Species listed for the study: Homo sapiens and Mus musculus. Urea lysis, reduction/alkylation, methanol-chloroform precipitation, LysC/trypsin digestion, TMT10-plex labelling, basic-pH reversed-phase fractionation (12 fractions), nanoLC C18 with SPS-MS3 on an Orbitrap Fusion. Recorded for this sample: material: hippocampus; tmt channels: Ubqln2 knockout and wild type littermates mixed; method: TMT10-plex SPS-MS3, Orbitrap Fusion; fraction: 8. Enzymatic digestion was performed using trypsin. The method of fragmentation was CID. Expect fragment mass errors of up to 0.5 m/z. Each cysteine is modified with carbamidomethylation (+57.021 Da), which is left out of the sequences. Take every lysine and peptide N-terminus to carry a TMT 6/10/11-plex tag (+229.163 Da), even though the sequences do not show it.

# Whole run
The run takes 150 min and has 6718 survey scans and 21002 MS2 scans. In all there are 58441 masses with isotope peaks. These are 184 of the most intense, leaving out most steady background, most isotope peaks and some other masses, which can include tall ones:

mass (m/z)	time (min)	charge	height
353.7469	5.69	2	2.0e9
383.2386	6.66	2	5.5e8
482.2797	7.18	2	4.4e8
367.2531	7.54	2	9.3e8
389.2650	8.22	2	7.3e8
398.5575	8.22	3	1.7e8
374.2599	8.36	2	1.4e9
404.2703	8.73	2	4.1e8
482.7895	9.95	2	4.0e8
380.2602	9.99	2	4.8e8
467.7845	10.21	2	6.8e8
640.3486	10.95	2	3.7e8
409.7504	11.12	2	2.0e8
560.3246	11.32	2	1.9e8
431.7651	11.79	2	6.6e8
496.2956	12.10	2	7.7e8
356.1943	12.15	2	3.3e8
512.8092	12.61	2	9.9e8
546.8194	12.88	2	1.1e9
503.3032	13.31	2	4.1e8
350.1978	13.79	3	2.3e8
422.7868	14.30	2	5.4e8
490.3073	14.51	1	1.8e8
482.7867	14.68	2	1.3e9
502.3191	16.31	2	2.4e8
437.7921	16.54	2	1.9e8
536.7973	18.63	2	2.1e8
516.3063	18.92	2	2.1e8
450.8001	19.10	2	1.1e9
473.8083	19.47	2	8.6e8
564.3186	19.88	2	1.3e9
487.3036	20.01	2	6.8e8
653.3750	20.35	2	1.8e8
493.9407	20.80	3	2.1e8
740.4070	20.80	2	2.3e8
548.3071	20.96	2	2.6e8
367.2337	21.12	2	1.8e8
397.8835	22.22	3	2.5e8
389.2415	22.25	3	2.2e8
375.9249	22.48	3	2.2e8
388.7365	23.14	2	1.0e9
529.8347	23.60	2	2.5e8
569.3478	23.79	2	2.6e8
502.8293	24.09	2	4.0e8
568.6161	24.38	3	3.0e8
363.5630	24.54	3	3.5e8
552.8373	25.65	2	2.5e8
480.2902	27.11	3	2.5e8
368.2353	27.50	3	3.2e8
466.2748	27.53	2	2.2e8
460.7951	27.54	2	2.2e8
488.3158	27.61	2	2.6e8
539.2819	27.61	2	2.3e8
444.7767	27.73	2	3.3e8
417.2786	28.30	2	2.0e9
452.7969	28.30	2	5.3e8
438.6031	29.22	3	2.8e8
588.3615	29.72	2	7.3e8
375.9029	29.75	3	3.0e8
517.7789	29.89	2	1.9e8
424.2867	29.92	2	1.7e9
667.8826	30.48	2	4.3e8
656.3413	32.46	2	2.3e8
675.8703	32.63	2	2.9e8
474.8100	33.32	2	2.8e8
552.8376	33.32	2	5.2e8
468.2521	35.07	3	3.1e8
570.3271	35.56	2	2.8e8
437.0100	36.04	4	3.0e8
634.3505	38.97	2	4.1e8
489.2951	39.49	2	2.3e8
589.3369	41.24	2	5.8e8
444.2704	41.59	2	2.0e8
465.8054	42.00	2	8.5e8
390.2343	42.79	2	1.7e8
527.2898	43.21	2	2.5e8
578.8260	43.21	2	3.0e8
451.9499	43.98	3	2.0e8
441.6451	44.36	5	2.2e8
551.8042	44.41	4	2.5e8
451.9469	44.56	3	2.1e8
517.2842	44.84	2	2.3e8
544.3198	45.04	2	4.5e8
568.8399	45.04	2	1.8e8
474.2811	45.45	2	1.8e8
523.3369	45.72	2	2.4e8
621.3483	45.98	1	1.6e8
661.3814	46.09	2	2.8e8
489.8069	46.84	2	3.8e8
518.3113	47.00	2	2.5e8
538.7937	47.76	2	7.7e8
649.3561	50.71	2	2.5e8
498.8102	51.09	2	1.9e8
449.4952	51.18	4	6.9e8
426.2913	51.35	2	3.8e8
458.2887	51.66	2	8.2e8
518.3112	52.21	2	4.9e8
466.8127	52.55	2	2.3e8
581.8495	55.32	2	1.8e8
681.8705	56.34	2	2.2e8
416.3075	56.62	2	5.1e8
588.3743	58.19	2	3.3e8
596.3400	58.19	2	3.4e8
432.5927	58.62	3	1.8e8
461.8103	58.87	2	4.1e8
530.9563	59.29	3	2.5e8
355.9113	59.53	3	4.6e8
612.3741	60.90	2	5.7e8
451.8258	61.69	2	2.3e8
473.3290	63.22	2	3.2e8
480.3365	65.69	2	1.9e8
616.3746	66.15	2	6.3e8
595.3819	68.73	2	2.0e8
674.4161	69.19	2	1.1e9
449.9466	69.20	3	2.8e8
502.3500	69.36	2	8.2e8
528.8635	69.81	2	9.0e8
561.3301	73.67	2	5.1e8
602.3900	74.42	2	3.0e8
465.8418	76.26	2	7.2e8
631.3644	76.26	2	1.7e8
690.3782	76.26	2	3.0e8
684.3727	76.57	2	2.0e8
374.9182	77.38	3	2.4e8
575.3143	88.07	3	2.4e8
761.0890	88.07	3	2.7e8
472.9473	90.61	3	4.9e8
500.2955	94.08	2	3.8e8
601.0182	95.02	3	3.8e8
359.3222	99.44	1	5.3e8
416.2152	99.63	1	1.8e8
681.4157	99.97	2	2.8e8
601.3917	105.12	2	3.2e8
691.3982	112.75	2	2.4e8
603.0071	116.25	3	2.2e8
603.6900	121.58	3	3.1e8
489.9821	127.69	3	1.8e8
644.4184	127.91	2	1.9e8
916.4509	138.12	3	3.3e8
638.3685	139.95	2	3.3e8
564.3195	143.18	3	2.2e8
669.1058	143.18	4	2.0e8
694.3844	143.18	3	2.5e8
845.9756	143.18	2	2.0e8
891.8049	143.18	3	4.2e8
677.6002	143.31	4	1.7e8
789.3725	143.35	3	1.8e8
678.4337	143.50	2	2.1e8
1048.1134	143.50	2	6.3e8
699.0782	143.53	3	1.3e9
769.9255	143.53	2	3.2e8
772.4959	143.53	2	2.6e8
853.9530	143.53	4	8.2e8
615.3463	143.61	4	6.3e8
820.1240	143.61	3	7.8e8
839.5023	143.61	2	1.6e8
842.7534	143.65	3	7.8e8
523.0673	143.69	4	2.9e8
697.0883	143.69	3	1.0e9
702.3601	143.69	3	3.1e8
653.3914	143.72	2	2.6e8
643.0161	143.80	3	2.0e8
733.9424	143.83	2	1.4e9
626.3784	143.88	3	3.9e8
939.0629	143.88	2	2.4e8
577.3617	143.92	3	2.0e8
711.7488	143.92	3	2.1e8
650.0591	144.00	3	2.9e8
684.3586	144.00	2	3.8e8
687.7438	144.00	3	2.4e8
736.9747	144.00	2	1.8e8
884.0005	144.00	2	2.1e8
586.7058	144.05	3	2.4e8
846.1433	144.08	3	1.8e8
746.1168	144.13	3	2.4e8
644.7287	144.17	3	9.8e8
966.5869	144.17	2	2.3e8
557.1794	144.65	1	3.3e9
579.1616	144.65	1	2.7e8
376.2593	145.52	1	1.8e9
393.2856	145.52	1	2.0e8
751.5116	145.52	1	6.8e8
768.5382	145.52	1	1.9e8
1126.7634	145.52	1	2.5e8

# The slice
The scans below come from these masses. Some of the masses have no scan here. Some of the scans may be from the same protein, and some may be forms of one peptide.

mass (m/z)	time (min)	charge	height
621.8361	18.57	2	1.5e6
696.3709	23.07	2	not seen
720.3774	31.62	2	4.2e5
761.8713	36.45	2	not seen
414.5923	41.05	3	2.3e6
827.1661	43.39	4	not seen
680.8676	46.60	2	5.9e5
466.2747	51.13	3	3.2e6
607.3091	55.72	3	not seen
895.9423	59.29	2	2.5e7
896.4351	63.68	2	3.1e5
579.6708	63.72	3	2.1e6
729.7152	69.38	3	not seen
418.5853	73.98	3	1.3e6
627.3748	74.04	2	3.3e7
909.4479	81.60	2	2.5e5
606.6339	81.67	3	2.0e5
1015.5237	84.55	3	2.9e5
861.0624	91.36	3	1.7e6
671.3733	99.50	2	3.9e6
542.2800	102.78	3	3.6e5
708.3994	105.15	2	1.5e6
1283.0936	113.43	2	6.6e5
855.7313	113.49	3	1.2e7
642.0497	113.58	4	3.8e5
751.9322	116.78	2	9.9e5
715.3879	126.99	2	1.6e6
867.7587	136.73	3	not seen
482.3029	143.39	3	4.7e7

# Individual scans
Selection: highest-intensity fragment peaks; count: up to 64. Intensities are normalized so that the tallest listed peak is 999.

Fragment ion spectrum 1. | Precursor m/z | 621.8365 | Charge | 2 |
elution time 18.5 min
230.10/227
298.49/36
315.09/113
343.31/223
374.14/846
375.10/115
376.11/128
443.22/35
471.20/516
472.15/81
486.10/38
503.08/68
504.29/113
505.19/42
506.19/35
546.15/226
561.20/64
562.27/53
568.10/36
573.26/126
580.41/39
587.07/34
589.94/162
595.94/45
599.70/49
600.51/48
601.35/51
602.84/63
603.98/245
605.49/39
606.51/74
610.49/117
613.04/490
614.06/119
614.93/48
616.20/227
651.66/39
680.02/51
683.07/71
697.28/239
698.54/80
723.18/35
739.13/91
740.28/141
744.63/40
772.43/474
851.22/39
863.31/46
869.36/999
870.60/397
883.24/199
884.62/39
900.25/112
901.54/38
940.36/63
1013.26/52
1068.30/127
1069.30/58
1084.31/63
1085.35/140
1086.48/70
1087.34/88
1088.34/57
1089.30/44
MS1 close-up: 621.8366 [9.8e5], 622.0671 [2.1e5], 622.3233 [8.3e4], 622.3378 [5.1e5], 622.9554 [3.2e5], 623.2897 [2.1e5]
Proposed peptides:
1. IQPEGDAQR 99%
Protein: Complex I assembly factor TIMMDC1, mitochondrial (Timmdc1, Q8BUY5)
Peak labels:
869.36,b(6)
374.14,y(3)
471.20,b(2)
613.04,precursor-H2O^2
772.43,y(7)
697.28,b(4)
546.15,y(5)
343.31,b(1)
883.24,y(8)-NH3
1068.30,b(8)
375.10,y(3) M+1
315.09,a(1)
900.25,y(8)
940.36,b(7)
1069.30,b(8) M+1
443.22,a(2)

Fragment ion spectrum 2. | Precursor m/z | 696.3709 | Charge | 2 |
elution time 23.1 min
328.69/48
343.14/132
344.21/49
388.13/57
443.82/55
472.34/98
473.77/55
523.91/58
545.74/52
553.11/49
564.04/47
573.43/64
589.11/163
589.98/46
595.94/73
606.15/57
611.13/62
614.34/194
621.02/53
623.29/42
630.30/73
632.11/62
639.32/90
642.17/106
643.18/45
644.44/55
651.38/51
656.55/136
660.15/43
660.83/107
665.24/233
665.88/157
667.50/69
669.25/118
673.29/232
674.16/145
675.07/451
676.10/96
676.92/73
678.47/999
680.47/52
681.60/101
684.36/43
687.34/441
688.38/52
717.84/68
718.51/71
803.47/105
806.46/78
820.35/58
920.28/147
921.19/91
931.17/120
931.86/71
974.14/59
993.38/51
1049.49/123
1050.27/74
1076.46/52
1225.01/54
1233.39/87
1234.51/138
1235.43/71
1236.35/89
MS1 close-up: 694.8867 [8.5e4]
Proposed peptides:
1. LETTEGASAQR 80%
2. something else 20%
Protein: Tubulinyl-Tyr carboxypeptidase 1 (Vash1, Q8C1W1), if the peptide is right
Peak labels:
687.34,precursor-H2O^2
589.11,y(6)
920.28,y(9)
343.14,b(1)
1049.49,y(10)
931.17,b(7)
803.47,b(5)
472.34,b(2)
921.19,y(9) M+1
589.98,y(6) M+1

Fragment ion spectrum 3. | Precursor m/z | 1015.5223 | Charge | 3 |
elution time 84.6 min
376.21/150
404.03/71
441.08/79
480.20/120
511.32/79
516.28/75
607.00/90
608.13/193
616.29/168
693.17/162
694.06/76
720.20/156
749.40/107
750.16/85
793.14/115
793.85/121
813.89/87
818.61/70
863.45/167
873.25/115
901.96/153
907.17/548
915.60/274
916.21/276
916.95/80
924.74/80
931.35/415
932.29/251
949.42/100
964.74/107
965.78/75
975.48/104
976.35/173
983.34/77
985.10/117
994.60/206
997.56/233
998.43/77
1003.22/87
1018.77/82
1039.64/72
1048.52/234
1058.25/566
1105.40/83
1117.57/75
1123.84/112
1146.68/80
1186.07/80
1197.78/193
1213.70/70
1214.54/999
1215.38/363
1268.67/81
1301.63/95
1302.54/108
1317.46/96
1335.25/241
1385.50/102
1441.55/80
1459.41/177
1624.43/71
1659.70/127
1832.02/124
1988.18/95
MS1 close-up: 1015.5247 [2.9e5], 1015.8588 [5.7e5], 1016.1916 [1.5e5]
Proposed peptides:
1. RDDGQASVPTEISGTSPVSPNTQDK 99%
Protein: Bridge-like lipid transfer protein family member 1 (Bltp1, A2AAE1)
Peak labels:
1214.54,y(9)
1058.25,b(8)
907.17,b(16)-H2O^2 or b(16)-NH3^2
931.35,y(6)
1215.38,y(9) M+1
916.21,b(16)^2
932.29,y(6) M+1
1335.25,b(24)^2
1048.52,b(19)-H2O^2
1459.41,y(12)
616.29,b(3)
863.45,b(15)-H2O^2
693.17,b(11)^2
720.20,y(4)
376.21,y(1)
1659.70,y(14)
793.85,b(13)^2
480.20,b(7)^2
985.10,y(17)-H2O^2
964.74,b(17)^2
1385.50,b(11)
1301.63,y(10)
1268.67,b(23)-H2O^2
1441.55,y(12)-H2O
1117.57,y(8)
1213.70,b(22)^2

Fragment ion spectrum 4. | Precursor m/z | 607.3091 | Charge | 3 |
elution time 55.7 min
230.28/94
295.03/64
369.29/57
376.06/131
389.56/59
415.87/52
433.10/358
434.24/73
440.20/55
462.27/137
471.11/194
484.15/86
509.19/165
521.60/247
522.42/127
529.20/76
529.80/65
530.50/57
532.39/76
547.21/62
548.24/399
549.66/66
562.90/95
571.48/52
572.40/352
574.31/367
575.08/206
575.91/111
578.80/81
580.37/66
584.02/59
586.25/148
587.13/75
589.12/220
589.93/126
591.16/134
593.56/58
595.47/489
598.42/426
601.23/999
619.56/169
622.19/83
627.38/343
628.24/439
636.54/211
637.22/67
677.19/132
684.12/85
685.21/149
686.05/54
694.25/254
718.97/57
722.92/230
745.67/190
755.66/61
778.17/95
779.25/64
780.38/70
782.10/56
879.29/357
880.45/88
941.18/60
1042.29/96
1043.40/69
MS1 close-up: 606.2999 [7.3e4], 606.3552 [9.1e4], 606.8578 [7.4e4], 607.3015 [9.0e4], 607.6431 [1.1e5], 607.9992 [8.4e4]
Proposed peptides:
1. GYNESVYTEDGK 99%
Protein: Mediator of RNA polymerase II transcription subunit 27 (Med27, Q9DB40)
Peak labels:
601.23,precursor-H2O^3
548.24,y(3)
433.10,y(2)
879.29,b(6)
572.40,b(8)^2
694.25,b(10)^2
521.60,b(7)^2
722.92,b(11)^2
636.54,b(9)^2
471.11,y(6)^2
462.27,y(6)-H2O^2
677.19,y(4)
376.06,y(1)
1042.29,b(7)
778.17,y(5)
880.45,b(6) M+1
434.24,y(2) M+1
780.38,b(5)
1043.40,b(7) M+1
547.21,b(3)-NH3
941.18,y(6)
389.56,y(5)^2
440.20,b(6)^2

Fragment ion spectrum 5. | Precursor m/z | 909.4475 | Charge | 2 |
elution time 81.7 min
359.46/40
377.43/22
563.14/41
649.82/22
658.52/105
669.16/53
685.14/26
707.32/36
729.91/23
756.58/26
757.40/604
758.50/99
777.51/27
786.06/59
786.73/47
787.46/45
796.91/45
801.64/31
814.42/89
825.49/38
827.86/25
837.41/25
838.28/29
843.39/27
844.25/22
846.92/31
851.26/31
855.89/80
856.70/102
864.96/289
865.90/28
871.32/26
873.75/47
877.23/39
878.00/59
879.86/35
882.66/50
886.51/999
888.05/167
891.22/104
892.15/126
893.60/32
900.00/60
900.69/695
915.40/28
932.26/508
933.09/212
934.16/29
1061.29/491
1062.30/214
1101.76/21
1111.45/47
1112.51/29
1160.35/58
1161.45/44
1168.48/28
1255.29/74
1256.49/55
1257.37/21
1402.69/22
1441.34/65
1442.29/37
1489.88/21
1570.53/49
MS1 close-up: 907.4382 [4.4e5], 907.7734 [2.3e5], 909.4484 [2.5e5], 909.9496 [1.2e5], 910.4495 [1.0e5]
Proposed peptides:
1. VSNGAVEPQGSWEGTA 99%
Protein: Protein GPR107 (Gpr107, Q8BUV8)
Peak labels:
886.51,b(7)
900.69,precursor-H2O^2
757.40,b(6)
932.26,y(9)
1061.29,y(10)
1062.30,y(10) M+1
933.09,y(9) M+1
658.52,b(5)
758.50,b(6) M+1
1160.35,y(11)
1570.53,b(13)
1111.45,b(9)
1161.45,y(11) M+1
563.14,y(5)
707.32,y(7)
1112.51,b(9) M+1
1168.48,b(10)

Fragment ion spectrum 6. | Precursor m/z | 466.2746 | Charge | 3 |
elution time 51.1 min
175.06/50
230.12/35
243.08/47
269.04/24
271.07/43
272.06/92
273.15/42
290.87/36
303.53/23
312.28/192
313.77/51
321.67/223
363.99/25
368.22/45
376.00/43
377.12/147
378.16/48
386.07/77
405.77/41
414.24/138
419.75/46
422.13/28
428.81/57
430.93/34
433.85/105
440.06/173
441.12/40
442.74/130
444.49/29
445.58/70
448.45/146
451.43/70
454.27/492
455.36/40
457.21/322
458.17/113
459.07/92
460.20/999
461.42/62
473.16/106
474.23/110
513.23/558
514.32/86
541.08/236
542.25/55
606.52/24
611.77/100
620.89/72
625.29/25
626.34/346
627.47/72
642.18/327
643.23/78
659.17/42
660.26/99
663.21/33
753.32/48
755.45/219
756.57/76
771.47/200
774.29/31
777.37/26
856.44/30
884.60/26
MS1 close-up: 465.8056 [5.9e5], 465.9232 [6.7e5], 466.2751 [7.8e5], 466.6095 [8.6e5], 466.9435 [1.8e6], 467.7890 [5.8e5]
Proposed peptides:
1. AIVLETTQHR 99%
Protein: Fractalkine (Cx3cl1, O35188)
Peak labels:
460.20,precursor-H2O^3
513.23,b(3)
626.34,b(4)
642.18,y(5)
541.08,y(4)
321.67,y(5)^2
755.45,b(5)
771.47,y(6)
312.28,y(2)
440.06,y(3)
377.12,y(6)-H2O^2
414.24,b(2)
442.74,y(7)^2
433.85,y(7)-H2O^2
611.77,b(9)^2
514.32,b(3) M+1
643.23,y(5) M+1
756.57,b(5) M+1
627.47,b(4) M+1
542.25,y(4) M+1
175.06,y(1)
441.12,y(3) M+1
856.44,b(6)
422.13,y(3)-H2O

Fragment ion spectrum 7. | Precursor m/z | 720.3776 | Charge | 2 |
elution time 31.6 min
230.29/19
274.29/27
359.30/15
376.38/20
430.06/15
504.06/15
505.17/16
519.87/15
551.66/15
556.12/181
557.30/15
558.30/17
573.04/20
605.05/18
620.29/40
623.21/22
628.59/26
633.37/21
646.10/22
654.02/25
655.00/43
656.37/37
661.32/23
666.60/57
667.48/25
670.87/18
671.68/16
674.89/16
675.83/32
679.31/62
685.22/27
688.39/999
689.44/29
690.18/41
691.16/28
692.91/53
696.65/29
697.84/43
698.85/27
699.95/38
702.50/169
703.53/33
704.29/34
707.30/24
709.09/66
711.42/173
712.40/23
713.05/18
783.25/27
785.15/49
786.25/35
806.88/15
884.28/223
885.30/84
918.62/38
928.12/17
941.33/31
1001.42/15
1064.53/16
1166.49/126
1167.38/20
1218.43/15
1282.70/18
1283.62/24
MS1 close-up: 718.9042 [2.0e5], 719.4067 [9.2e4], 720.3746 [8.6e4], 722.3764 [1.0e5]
Proposed peptides: none found

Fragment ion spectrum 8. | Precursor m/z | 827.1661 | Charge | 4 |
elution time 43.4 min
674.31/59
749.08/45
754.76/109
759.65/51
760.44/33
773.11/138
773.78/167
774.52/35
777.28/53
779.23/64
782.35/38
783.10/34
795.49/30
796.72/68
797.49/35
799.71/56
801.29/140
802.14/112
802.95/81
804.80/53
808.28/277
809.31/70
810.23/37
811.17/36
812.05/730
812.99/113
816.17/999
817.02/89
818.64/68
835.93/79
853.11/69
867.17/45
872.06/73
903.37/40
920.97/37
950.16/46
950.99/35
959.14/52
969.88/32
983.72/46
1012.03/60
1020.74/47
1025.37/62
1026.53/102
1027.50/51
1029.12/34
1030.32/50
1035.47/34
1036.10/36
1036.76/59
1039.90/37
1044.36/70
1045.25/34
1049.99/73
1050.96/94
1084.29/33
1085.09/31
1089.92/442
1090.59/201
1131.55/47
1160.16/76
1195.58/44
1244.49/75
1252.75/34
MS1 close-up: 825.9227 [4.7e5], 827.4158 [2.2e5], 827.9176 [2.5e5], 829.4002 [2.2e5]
Proposed peptides: not identified

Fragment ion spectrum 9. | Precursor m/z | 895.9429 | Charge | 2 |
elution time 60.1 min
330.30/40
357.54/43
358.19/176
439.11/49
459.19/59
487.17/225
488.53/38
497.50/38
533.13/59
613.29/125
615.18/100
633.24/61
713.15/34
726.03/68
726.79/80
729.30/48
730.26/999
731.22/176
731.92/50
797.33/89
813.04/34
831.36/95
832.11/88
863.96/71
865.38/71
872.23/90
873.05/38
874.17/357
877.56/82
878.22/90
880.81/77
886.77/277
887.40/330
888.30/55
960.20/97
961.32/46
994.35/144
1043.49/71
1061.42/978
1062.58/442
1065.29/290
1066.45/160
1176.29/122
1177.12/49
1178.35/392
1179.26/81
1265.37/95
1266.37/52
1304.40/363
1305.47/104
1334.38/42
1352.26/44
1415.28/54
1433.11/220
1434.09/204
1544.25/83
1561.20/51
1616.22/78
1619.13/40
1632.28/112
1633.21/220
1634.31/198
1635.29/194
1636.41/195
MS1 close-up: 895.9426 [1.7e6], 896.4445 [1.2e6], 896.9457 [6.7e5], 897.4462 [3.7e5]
Proposed peptides:
1. QEQDTYALSSYTR 99%
Protein: Acetyl-CoA acetyltransferase, mitochondrial (Acat1, Q8QZT1)
Peak labels:
730.26,b(4)
1061.42,y(9)
1062.58,y(9) M+1
1178.35,b(8)
1304.40,y(11)
1065.29,b(7)
886.77,precursor-H2O^2
487.17,b(2)
358.19,b(1)
731.22,b(4) M+1
1066.45,b(7) M+1
994.35,b(6)
613.29,y(5)
1176.29,y(10)
1305.47,y(11) M+1
615.18,b(3)
960.20,y(8)
831.36,b(5)
1265.37,b(9)
797.33,y(7)
1179.26,b(8) M+1
1043.49,y(9)-H2O
459.19,a(2)
1266.37,b(9) M+1
439.11,y(3)
1177.12,y(10) M+1
961.32,y(8) M+1
1334.38,b(10)-H2O
330.30,a(1)
713.15,b(4)-NH3

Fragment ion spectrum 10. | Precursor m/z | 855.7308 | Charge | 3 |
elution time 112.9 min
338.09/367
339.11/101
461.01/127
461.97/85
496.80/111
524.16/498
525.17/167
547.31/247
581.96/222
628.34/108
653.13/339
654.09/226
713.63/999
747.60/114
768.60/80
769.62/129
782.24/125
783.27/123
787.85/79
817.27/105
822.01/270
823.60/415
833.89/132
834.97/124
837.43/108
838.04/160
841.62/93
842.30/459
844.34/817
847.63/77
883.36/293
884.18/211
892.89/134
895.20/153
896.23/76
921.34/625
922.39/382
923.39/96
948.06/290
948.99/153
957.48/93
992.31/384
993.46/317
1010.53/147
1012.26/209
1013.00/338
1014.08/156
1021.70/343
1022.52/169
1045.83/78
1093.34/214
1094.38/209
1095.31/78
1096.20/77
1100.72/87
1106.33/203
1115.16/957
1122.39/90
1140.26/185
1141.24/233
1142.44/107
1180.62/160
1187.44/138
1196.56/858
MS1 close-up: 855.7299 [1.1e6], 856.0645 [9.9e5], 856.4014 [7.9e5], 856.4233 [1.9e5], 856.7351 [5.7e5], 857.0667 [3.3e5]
Proposed peptides:
1. TQYEAVATSNMQETEEWYR 99%
Protein: Glial fibrillary acidic protein (Gfap, P03995)
Peak labels:
713.63,b(11)^2
921.34,b(6)
524.16,y(3)
842.30,b(13)^2
992.31,b(7)
922.39,b(6) M+1
338.09,y(2)
1021.70,b(16)^2
653.13,y(4)
883.36,y(6) or b(14)-H2O^2
1093.34,b(8)
1012.26,y(7)
1140.26,y(8)
525.17,y(3) M+1
1180.62,b(9)
782.24,y(5)
1122.39,y(8)-H2O

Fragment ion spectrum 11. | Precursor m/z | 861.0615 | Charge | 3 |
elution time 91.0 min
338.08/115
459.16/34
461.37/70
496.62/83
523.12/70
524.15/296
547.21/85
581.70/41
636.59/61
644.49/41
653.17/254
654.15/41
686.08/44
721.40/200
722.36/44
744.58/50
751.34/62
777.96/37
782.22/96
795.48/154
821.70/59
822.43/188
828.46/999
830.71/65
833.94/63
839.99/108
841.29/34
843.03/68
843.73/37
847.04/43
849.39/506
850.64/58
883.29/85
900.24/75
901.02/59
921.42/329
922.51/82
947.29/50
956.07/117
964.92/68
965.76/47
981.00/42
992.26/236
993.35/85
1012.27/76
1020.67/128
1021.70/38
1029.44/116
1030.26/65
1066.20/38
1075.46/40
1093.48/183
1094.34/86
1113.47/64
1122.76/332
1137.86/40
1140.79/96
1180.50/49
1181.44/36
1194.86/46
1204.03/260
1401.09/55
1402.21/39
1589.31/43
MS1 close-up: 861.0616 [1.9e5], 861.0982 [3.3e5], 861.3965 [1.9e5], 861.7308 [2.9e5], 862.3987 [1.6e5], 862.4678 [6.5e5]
Against scan 10, this peptide measures about 15.99 Da heavier. Shared peaks include that scan's b(6), b(8), b(9), y(2), y(3), y(4), y(5) and y(7). Shifted by that mass, divided by the ion's charge: scan 10's b(11)^2 to 721.40, b(16)^2 to 1029.44.
Proposed peptides:
1. TQYEAVATSNM[Oxidation]QETEEWYR 99%
Protein: Glial fibrillary acidic protein (Gfap, P03995)
Peak labels:
1122.76,b(17)^2
921.42,b(6)
524.15,y(3)
1204.03,b(18)^2
653.17,y(4)
721.40,b(11)^2
822.43,b(5) or y(13)-NH3^2
1093.48,b(8)
795.48,y(12)^2
956.07,b(15)-H2O^2
1029.44,b(16)^2
338.08,y(2)
782.22,y(5)
1094.34,b(8) M+1
547.21,b(8)^2
883.29,y(6)
496.62,b(7)^2
922.51,b(6) M+1
1012.27,y(7)
900.24,b(14)^2
964.92,b(15)^2
830.71,y(13)^2
1113.47,b(17)-H2O^2
751.34,b(4)
1180.50,b(9)
654.15,y(4) M+1
581.70,b(9)-H2O^2
1075.46,b(8)-H2O
1181.44,b(9) M+1
459.16,b(2)

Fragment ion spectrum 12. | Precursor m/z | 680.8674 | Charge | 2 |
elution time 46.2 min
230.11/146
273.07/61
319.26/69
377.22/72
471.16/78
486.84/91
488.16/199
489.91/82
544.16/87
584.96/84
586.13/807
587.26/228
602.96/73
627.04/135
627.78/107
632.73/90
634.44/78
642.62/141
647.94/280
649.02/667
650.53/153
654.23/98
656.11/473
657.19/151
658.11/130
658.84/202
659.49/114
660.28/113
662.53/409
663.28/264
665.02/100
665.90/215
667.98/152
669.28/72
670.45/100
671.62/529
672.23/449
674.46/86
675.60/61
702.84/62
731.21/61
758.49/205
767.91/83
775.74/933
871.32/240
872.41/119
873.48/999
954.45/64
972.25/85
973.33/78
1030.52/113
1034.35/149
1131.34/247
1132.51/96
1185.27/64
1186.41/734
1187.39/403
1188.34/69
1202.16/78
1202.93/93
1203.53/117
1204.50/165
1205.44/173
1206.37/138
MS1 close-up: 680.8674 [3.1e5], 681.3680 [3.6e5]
Proposed peptides:
1. PGSDTALTVDR 99%
Protein: Transmembrane and coiled-coil domain protein 3 (Tmcc3, Q8R310)
Peak labels:
586.13,b(4)
1186.41,b(10)
671.62,precursor-H2O^2
1187.39,b(10) M+1
871.32,b(7)
587.26,b(4) M+1
1034.35,y(10)
872.41,b(7) M+1
674.46,y(6)
972.25,b(8)
471.16,b(3)
669.28,b(5)-H2O
954.45,b(8)-H2O
273.07,y(2)-NH3

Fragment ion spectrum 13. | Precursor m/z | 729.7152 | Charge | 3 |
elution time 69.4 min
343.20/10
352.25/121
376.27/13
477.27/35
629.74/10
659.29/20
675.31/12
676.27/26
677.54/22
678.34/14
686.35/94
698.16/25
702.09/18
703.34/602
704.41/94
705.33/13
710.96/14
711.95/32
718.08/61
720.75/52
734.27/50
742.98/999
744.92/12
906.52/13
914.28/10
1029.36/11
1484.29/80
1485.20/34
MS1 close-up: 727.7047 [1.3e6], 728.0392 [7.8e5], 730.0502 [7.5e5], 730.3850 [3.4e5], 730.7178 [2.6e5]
Proposed peptides:
1. SDLNGPTDNNNIPETK 90%
Protein: Amyloid-beta A4 precursor protein-binding family A member 2 (Apba2, P98084)
Peak labels:
742.98,b(12)^2
703.34,y(4)
352.25,y(4)^2
686.35,b(11)^2 or y(4)-NH3
704.41,y(4) M+1
477.27,y(2)
698.16,b(5)-H2O
677.54,b(11)-H2O^2
659.29,b(4)
376.27,y(1)
1029.36,b(8)

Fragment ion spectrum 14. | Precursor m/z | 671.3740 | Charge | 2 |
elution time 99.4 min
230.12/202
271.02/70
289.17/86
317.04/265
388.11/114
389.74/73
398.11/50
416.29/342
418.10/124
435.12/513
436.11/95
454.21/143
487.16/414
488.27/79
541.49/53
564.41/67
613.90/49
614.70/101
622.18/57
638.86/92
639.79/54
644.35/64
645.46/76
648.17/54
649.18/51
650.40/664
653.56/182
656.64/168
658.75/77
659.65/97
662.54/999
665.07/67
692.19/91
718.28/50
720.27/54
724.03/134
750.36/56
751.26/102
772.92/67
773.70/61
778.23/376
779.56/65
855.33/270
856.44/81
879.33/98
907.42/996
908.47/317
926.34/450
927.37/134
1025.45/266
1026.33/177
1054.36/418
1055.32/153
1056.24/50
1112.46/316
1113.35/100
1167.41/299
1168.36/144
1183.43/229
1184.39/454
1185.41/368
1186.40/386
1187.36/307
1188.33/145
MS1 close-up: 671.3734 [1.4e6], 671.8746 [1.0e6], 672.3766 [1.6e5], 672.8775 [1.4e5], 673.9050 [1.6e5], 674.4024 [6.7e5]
Proposed peptides:
1. SVAYQEFLR 99%
Protein: Amyloid-beta A4 precursor protein-binding family A member 2 (Apba2, P98084) (or a close relative)
Peak labels:
662.54,precursor-H2O^2
907.42,b(6)
435.12,y(3)
926.34,y(7)
1054.36,b(7)
487.16,b(3)
778.23,b(5)
416.29,b(2)
908.47,b(6) M+1
1167.41,b(8)
855.33,y(6)
1025.45,y(8)
317.04,b(1)
1026.33,y(8) M+1
1055.32,b(7) M+1
1168.36,b(8) M+1
927.37,y(7) M+1
418.10,y(3)-NH3
388.11,a(2)
879.33,a(6)
436.11,y(3) M+1
692.19,y(5)
289.17,a(1)
856.44,y(6) M+1
488.27,b(3) M+1
271.02,y(2)-NH3
622.18,a(4)
750.36,a(5)
398.11,b(2)-H2O

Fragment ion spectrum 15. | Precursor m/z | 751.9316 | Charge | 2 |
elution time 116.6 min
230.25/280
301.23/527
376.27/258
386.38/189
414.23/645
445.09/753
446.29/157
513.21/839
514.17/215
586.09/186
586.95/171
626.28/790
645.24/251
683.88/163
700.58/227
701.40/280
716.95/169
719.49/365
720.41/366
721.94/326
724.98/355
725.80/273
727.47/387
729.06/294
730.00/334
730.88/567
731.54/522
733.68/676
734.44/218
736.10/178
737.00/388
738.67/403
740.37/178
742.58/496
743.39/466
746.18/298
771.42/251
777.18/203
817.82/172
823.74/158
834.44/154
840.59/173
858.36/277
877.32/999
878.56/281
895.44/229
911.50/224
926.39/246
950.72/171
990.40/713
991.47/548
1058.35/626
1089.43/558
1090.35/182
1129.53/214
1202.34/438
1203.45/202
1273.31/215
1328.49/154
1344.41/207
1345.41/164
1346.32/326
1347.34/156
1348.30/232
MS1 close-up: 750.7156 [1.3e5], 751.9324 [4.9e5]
Proposed peptides:
1. ALVLMTAEAAQR 99%
Protein: Acetyl-CoA acetyltransferase, mitochondrial (Acat1, Q8QZT1)
Peak labels:
877.32,y(8)
513.21,b(3)
626.28,b(4)
445.09,y(4)
990.40,y(9)
414.23,b(2)
1058.35,b(8)
1089.43,y(10)
991.47,y(9) M+1
742.58,precursor-H2O^2
1202.34,y(11)
746.18,y(7)
858.36,b(6)
645.24,y(6)
911.50,b(7)-H2O
514.17,b(3) M+1
1129.53,b(9)
1203.45,y(11) M+1
1090.35,y(10) M+1
740.37,b(5)-NH3
1328.49,b(11)

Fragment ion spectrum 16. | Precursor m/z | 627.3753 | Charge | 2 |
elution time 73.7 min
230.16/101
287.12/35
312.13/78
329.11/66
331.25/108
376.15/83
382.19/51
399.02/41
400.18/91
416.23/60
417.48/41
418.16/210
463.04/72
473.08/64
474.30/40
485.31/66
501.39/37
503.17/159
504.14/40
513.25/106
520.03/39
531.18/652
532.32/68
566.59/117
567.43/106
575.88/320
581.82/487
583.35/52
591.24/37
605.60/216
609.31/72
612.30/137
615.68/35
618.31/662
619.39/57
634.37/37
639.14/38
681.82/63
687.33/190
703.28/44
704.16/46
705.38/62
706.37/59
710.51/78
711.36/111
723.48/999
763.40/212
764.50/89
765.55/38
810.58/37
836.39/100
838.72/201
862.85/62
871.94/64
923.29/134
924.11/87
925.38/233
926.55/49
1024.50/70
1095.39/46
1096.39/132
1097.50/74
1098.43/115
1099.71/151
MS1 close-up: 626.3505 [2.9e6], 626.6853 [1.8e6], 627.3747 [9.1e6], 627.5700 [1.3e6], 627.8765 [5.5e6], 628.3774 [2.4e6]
Proposed peptides:
1. TSLPPISPGR 98%
Protein: Disks large homolog 2 (Dlg2, Q91XM9)
Peak labels:
723.48,y(7)
618.31,precursor-H2O^2
531.18,b(3)
925.38,b(7)
418.16,b(2)
503.17,a(3)
923.29,y(9)
331.25,b(1)
513.25,b(3)-H2O
836.39,y(8)
400.18,b(2)-H2O
924.11,y(9) M+1
312.13,y(3)-NH3
609.31,y(6)-NH3
532.32,b(3) M+1
329.11,y(3)
705.38,y(7)-H2O
416.23,y(4)
926.55,b(7) M+1
399.02,y(4)-NH3

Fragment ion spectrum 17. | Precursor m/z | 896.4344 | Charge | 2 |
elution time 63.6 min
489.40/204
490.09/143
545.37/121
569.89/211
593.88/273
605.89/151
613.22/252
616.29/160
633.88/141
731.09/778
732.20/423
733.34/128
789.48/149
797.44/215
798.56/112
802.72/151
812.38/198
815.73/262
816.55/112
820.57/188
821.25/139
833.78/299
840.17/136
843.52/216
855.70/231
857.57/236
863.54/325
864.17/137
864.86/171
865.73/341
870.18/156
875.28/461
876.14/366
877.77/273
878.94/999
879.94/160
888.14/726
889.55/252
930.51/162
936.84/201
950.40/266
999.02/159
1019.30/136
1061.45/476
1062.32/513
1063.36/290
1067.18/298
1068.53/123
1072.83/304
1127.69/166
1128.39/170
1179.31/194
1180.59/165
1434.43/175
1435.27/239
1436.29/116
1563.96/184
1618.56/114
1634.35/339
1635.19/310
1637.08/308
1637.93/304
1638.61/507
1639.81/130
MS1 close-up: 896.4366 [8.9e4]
Proposed peptides: unknown

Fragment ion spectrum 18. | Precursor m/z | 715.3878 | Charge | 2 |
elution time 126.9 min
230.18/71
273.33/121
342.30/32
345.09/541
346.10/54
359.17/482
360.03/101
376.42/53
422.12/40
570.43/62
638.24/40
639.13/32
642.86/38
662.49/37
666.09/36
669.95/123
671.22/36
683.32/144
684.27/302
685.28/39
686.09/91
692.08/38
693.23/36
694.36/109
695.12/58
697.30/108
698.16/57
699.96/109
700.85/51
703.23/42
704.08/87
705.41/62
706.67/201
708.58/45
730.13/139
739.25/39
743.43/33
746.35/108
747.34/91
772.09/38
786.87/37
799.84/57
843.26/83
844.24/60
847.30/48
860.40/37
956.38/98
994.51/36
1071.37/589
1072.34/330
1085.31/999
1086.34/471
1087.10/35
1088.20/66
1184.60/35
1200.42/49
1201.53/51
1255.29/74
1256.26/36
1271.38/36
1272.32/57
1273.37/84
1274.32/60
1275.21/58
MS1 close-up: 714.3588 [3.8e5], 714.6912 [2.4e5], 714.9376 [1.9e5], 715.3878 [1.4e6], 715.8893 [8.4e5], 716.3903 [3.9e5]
Proposed peptides:
1. DPQCLLDLAR 99%
Protein: EKC/KEOPS complex subunit Tp53rkb (Tp53rkb, Q99PW4)
Peak labels:
1085.31,y(9)
1071.37,b(7)
345.09,b(1)
359.17,y(3)
1086.34,y(9) M+1
1072.34,b(7) M+1
683.32,y(6)-NH3
730.13,b(4)
360.03,y(3) M+1
956.38,b(6)
843.26,b(5)
860.40,y(7)
1184.60,b(8)

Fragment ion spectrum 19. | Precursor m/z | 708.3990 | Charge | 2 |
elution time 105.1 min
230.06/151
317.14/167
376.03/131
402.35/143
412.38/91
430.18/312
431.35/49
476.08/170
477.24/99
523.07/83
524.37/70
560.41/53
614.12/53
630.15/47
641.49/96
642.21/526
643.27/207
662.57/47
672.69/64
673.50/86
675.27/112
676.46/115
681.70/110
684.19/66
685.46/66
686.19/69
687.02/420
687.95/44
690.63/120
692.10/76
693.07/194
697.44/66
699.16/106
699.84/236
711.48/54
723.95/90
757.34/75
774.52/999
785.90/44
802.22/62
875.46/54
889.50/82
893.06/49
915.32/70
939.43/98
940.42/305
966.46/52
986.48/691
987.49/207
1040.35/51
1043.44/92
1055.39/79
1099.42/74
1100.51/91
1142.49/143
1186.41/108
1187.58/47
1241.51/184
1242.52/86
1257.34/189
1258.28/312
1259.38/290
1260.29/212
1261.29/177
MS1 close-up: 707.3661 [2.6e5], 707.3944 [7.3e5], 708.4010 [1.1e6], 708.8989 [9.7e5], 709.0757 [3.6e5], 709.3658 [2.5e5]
Proposed peptides:
1. SLPDCLQVVR 99%
Protein: Ubiquitin-associated protein 1 (Ubap1, Q8BH48)
Peak labels:
774.52,y(6)
986.48,y(8)
642.21,b(4)
430.18,b(2)
643.27,b(4) M+1
987.49,y(8) M+1
1241.51,b(9)
317.14,b(1)
1142.49,b(8)
402.35,a(2)
699.16,precursor-H2O^2
1043.44,b(7)
1242.52,b(9) M+1
889.50,y(7)
757.34,y(6)-NH3
1099.42,y(9)
915.32,b(6)
802.22,b(5)
431.35,b(2) M+1

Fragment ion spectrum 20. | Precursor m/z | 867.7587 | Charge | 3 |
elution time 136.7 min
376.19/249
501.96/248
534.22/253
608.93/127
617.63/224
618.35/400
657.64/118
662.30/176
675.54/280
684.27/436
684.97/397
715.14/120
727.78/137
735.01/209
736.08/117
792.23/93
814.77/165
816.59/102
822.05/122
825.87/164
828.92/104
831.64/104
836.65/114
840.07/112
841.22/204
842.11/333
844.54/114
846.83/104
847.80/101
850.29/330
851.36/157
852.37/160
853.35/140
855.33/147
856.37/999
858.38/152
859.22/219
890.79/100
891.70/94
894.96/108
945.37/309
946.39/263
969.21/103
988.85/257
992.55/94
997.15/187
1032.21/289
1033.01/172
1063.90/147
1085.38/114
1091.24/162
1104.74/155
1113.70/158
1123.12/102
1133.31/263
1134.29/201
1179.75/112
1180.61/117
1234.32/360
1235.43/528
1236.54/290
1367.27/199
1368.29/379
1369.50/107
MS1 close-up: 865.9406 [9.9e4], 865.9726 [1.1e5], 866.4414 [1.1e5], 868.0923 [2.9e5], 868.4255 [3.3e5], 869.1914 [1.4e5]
Proposed peptides:
1. LQM[Oxidation]PVMGMTPADDFCQGTK 98%
Protein: Dihydropyrimidinase-related protein 4 (Dpysl4, O35098)
Peak labels:
684.27,y(10)^2
1234.32,b(9)
945.37,b(6)
1133.31,b(8)
534.22,y(3)
376.19,y(1)
617.63,b(9)^2
735.01,y(11)^2
1134.29,b(8) M+1
662.30,y(4)
1113.70,b(18)^2
608.93,b(9)-H2O^2
715.14,b(4)
828.92,y(13)^2
969.21,y(6)
992.55,y(16)^2

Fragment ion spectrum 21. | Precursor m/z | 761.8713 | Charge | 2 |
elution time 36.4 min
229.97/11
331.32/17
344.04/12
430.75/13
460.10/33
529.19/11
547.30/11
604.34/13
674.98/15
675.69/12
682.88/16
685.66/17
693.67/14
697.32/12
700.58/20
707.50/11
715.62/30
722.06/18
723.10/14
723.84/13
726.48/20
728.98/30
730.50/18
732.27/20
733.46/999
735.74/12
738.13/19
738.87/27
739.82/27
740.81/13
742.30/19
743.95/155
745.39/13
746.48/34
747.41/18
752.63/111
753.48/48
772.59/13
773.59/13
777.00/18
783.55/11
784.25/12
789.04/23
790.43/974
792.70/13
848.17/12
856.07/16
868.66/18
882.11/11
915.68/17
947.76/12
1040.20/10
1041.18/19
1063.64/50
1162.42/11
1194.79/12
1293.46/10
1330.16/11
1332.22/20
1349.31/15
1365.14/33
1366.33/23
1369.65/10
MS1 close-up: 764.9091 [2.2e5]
Proposed peptides:
1. TESQDPTSSWR 99%
Protein: Bridge-like lipid transfer protein family member 1 (Bltp1, A2AAE1)
Peak labels:
733.46,y(6)
790.43,b(5)
752.63,precursor-H2O^2
1063.64,y(9)
460.10,b(2)
715.62,y(6)-H2O

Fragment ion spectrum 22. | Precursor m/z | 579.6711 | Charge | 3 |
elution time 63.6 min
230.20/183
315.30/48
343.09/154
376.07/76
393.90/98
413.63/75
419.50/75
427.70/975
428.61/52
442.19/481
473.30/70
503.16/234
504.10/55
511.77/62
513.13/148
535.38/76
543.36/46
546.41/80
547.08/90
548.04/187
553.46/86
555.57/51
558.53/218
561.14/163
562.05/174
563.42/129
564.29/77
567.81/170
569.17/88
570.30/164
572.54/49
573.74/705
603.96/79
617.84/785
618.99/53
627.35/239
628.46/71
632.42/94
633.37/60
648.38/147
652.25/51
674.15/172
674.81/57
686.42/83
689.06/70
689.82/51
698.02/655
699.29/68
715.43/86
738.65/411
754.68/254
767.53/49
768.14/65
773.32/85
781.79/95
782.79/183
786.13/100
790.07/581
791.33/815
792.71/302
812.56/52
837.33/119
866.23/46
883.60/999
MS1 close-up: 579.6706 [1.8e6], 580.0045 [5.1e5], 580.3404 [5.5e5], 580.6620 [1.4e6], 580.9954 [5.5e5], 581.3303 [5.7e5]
Proposed peptides:
1. IVANARPPGELQSR 99%
Protein: Guanine nucleotide-binding protein G(olf) subunit alpha (Gnal, Q66L47)
Peak labels:
427.70,b(6)^2
617.84,b(10)^2
573.74,precursor-H2O^3
698.02,y(13)^2
442.19,b(2) or y(8)^2
738.65,b(12)^2
627.35,b(4)
503.16,y(4)
674.15,b(11)^2
343.09,b(1)
513.13,b(3)
648.38,y(12)^2
837.33,b(6)-NH3
786.13,y(7)
393.90,y(7)^2
781.79,b(13)^2
632.42,y(5)
553.46,b(9)^2
628.46,b(4) M+1
504.10,y(4) M+1

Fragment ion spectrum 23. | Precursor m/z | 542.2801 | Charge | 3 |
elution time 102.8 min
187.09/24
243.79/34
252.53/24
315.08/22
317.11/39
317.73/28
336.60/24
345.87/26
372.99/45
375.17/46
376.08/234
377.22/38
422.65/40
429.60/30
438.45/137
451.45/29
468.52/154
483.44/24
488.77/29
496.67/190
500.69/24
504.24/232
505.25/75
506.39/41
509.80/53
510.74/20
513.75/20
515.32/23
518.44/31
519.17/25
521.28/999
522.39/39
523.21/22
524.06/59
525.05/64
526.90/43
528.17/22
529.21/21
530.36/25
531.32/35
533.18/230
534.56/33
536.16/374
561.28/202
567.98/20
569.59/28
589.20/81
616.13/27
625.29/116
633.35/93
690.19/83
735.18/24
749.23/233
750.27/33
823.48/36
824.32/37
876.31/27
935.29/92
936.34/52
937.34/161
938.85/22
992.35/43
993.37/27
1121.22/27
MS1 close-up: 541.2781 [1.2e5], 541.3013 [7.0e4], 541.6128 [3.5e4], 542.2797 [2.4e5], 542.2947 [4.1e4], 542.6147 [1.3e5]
Proposed peptides:
1. DMICWGEQK 99%
Protein: Phosphomevalonate kinase (Pmvk, Q9D1G2)
Peak labels:
536.16,precursor-H2O^3
376.08,y(1)
749.23,b(4)
504.24,y(2)
561.28,b(7)^2 or a(3)
496.67,b(6)^2
468.52,b(5)^2
438.45,y(5)^2
625.29,b(8)^2
633.35,y(3)
935.29,b(5)
690.19,y(4)
589.20,b(3)
505.25,y(2) M+1
936.34,b(5) M+1
375.17,b(4)^2
992.35,b(6)
377.22,y(1) M+1
750.27,b(4) M+1
993.37,b(6) M+1
876.31,y(5)
252.53,y(2)^2

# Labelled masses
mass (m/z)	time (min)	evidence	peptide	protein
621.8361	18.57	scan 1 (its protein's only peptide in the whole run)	IQPEGDAQR	Timmdc1 (rests on one peptide)
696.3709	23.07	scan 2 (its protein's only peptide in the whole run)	LETTEGASAQR (uncertain)	Vash1, if the peptide is right (rests on one peptide)
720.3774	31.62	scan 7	unknown	-
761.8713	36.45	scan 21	TESQDPTSSWR	Bltp1
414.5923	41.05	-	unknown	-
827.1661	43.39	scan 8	unknown	-
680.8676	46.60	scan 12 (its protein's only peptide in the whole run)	PGSDTALTVDR	Tmcc3 (rests on one peptide)
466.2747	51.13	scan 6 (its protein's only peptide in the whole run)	AIVLETTQHR	Cx3cl1 (rests on one peptide)
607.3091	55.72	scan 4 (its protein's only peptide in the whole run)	GYNESVYTEDGK	Med27 (rests on one peptide)
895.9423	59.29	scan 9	QEQDTYALSSYTR	Acat1
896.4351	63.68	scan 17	unknown	-
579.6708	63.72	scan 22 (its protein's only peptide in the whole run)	IVANARPPGELQSR	Gnal (rests on one peptide)
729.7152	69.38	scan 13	SDLNGPTDNNNIPETK	Apba2
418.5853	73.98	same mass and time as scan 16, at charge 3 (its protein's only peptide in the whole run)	TSLPPISPGR	Dlg2 (rests on one peptide)
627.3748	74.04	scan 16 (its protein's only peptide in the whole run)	TSLPPISPGR	Dlg2 (rests on one peptide)
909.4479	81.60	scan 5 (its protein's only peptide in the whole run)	VSNGAVEPQGSWEGTA	Gpr107 (rests on one peptide)
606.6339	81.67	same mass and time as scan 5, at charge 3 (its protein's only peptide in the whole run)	VSNGAVEPQGSWEGTA	Gpr107 (rests on one peptide)
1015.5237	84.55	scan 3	RDDGQASVPTEISGTSPVSPNTQDK	Bltp1
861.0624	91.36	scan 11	TQYEAVATSNM[Oxidation]QETEEWYR	Gfap
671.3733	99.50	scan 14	SVAYQEFLR	Apba2 (or a close relative)
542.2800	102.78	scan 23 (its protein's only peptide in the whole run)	DMICWGEQK	Pmvk (rests on one peptide)
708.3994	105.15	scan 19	SLPDCLQVVR	Ubap1
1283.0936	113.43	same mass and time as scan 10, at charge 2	TQYEAVATSNMQETEEWYR	Gfap
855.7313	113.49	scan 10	TQYEAVATSNMQETEEWYR	Gfap
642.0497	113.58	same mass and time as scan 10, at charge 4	TQYEAVATSNMQETEEWYR	Gfap
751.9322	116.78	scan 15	ALVLMTAEAAQR	Acat1
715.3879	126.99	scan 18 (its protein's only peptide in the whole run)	DPQCLLDLAR	Tp53rkb (rests on one peptide)
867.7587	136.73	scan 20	LQM[Oxidation]PVMGMTPADDFCQGTK	Dpysl4
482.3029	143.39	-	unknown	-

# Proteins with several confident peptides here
- Scans 3 and 21: 2 peptides of Bridge-like lipid transfer protein family member 1 (Bltp1, A2AAE1). These scans cover residues 187-197 and 1272-1296 of its 5005 residues.
- Scans 9 and 15: 2 peptides of Acetyl-CoA acetyltransferase, mitochondrial (Acat1, Q8QZT1). These scans cover residues 206-218 and 289-300 of its 424 residues.
- Scans 13 and 14: 2 peptides of Amyloid-beta A4 precursor protein-binding family A member 2 (Apba2, P98084). These scans cover residues 332-347 and 522-530 of its 750 residues. 1 of the peptides could also come from a close relative.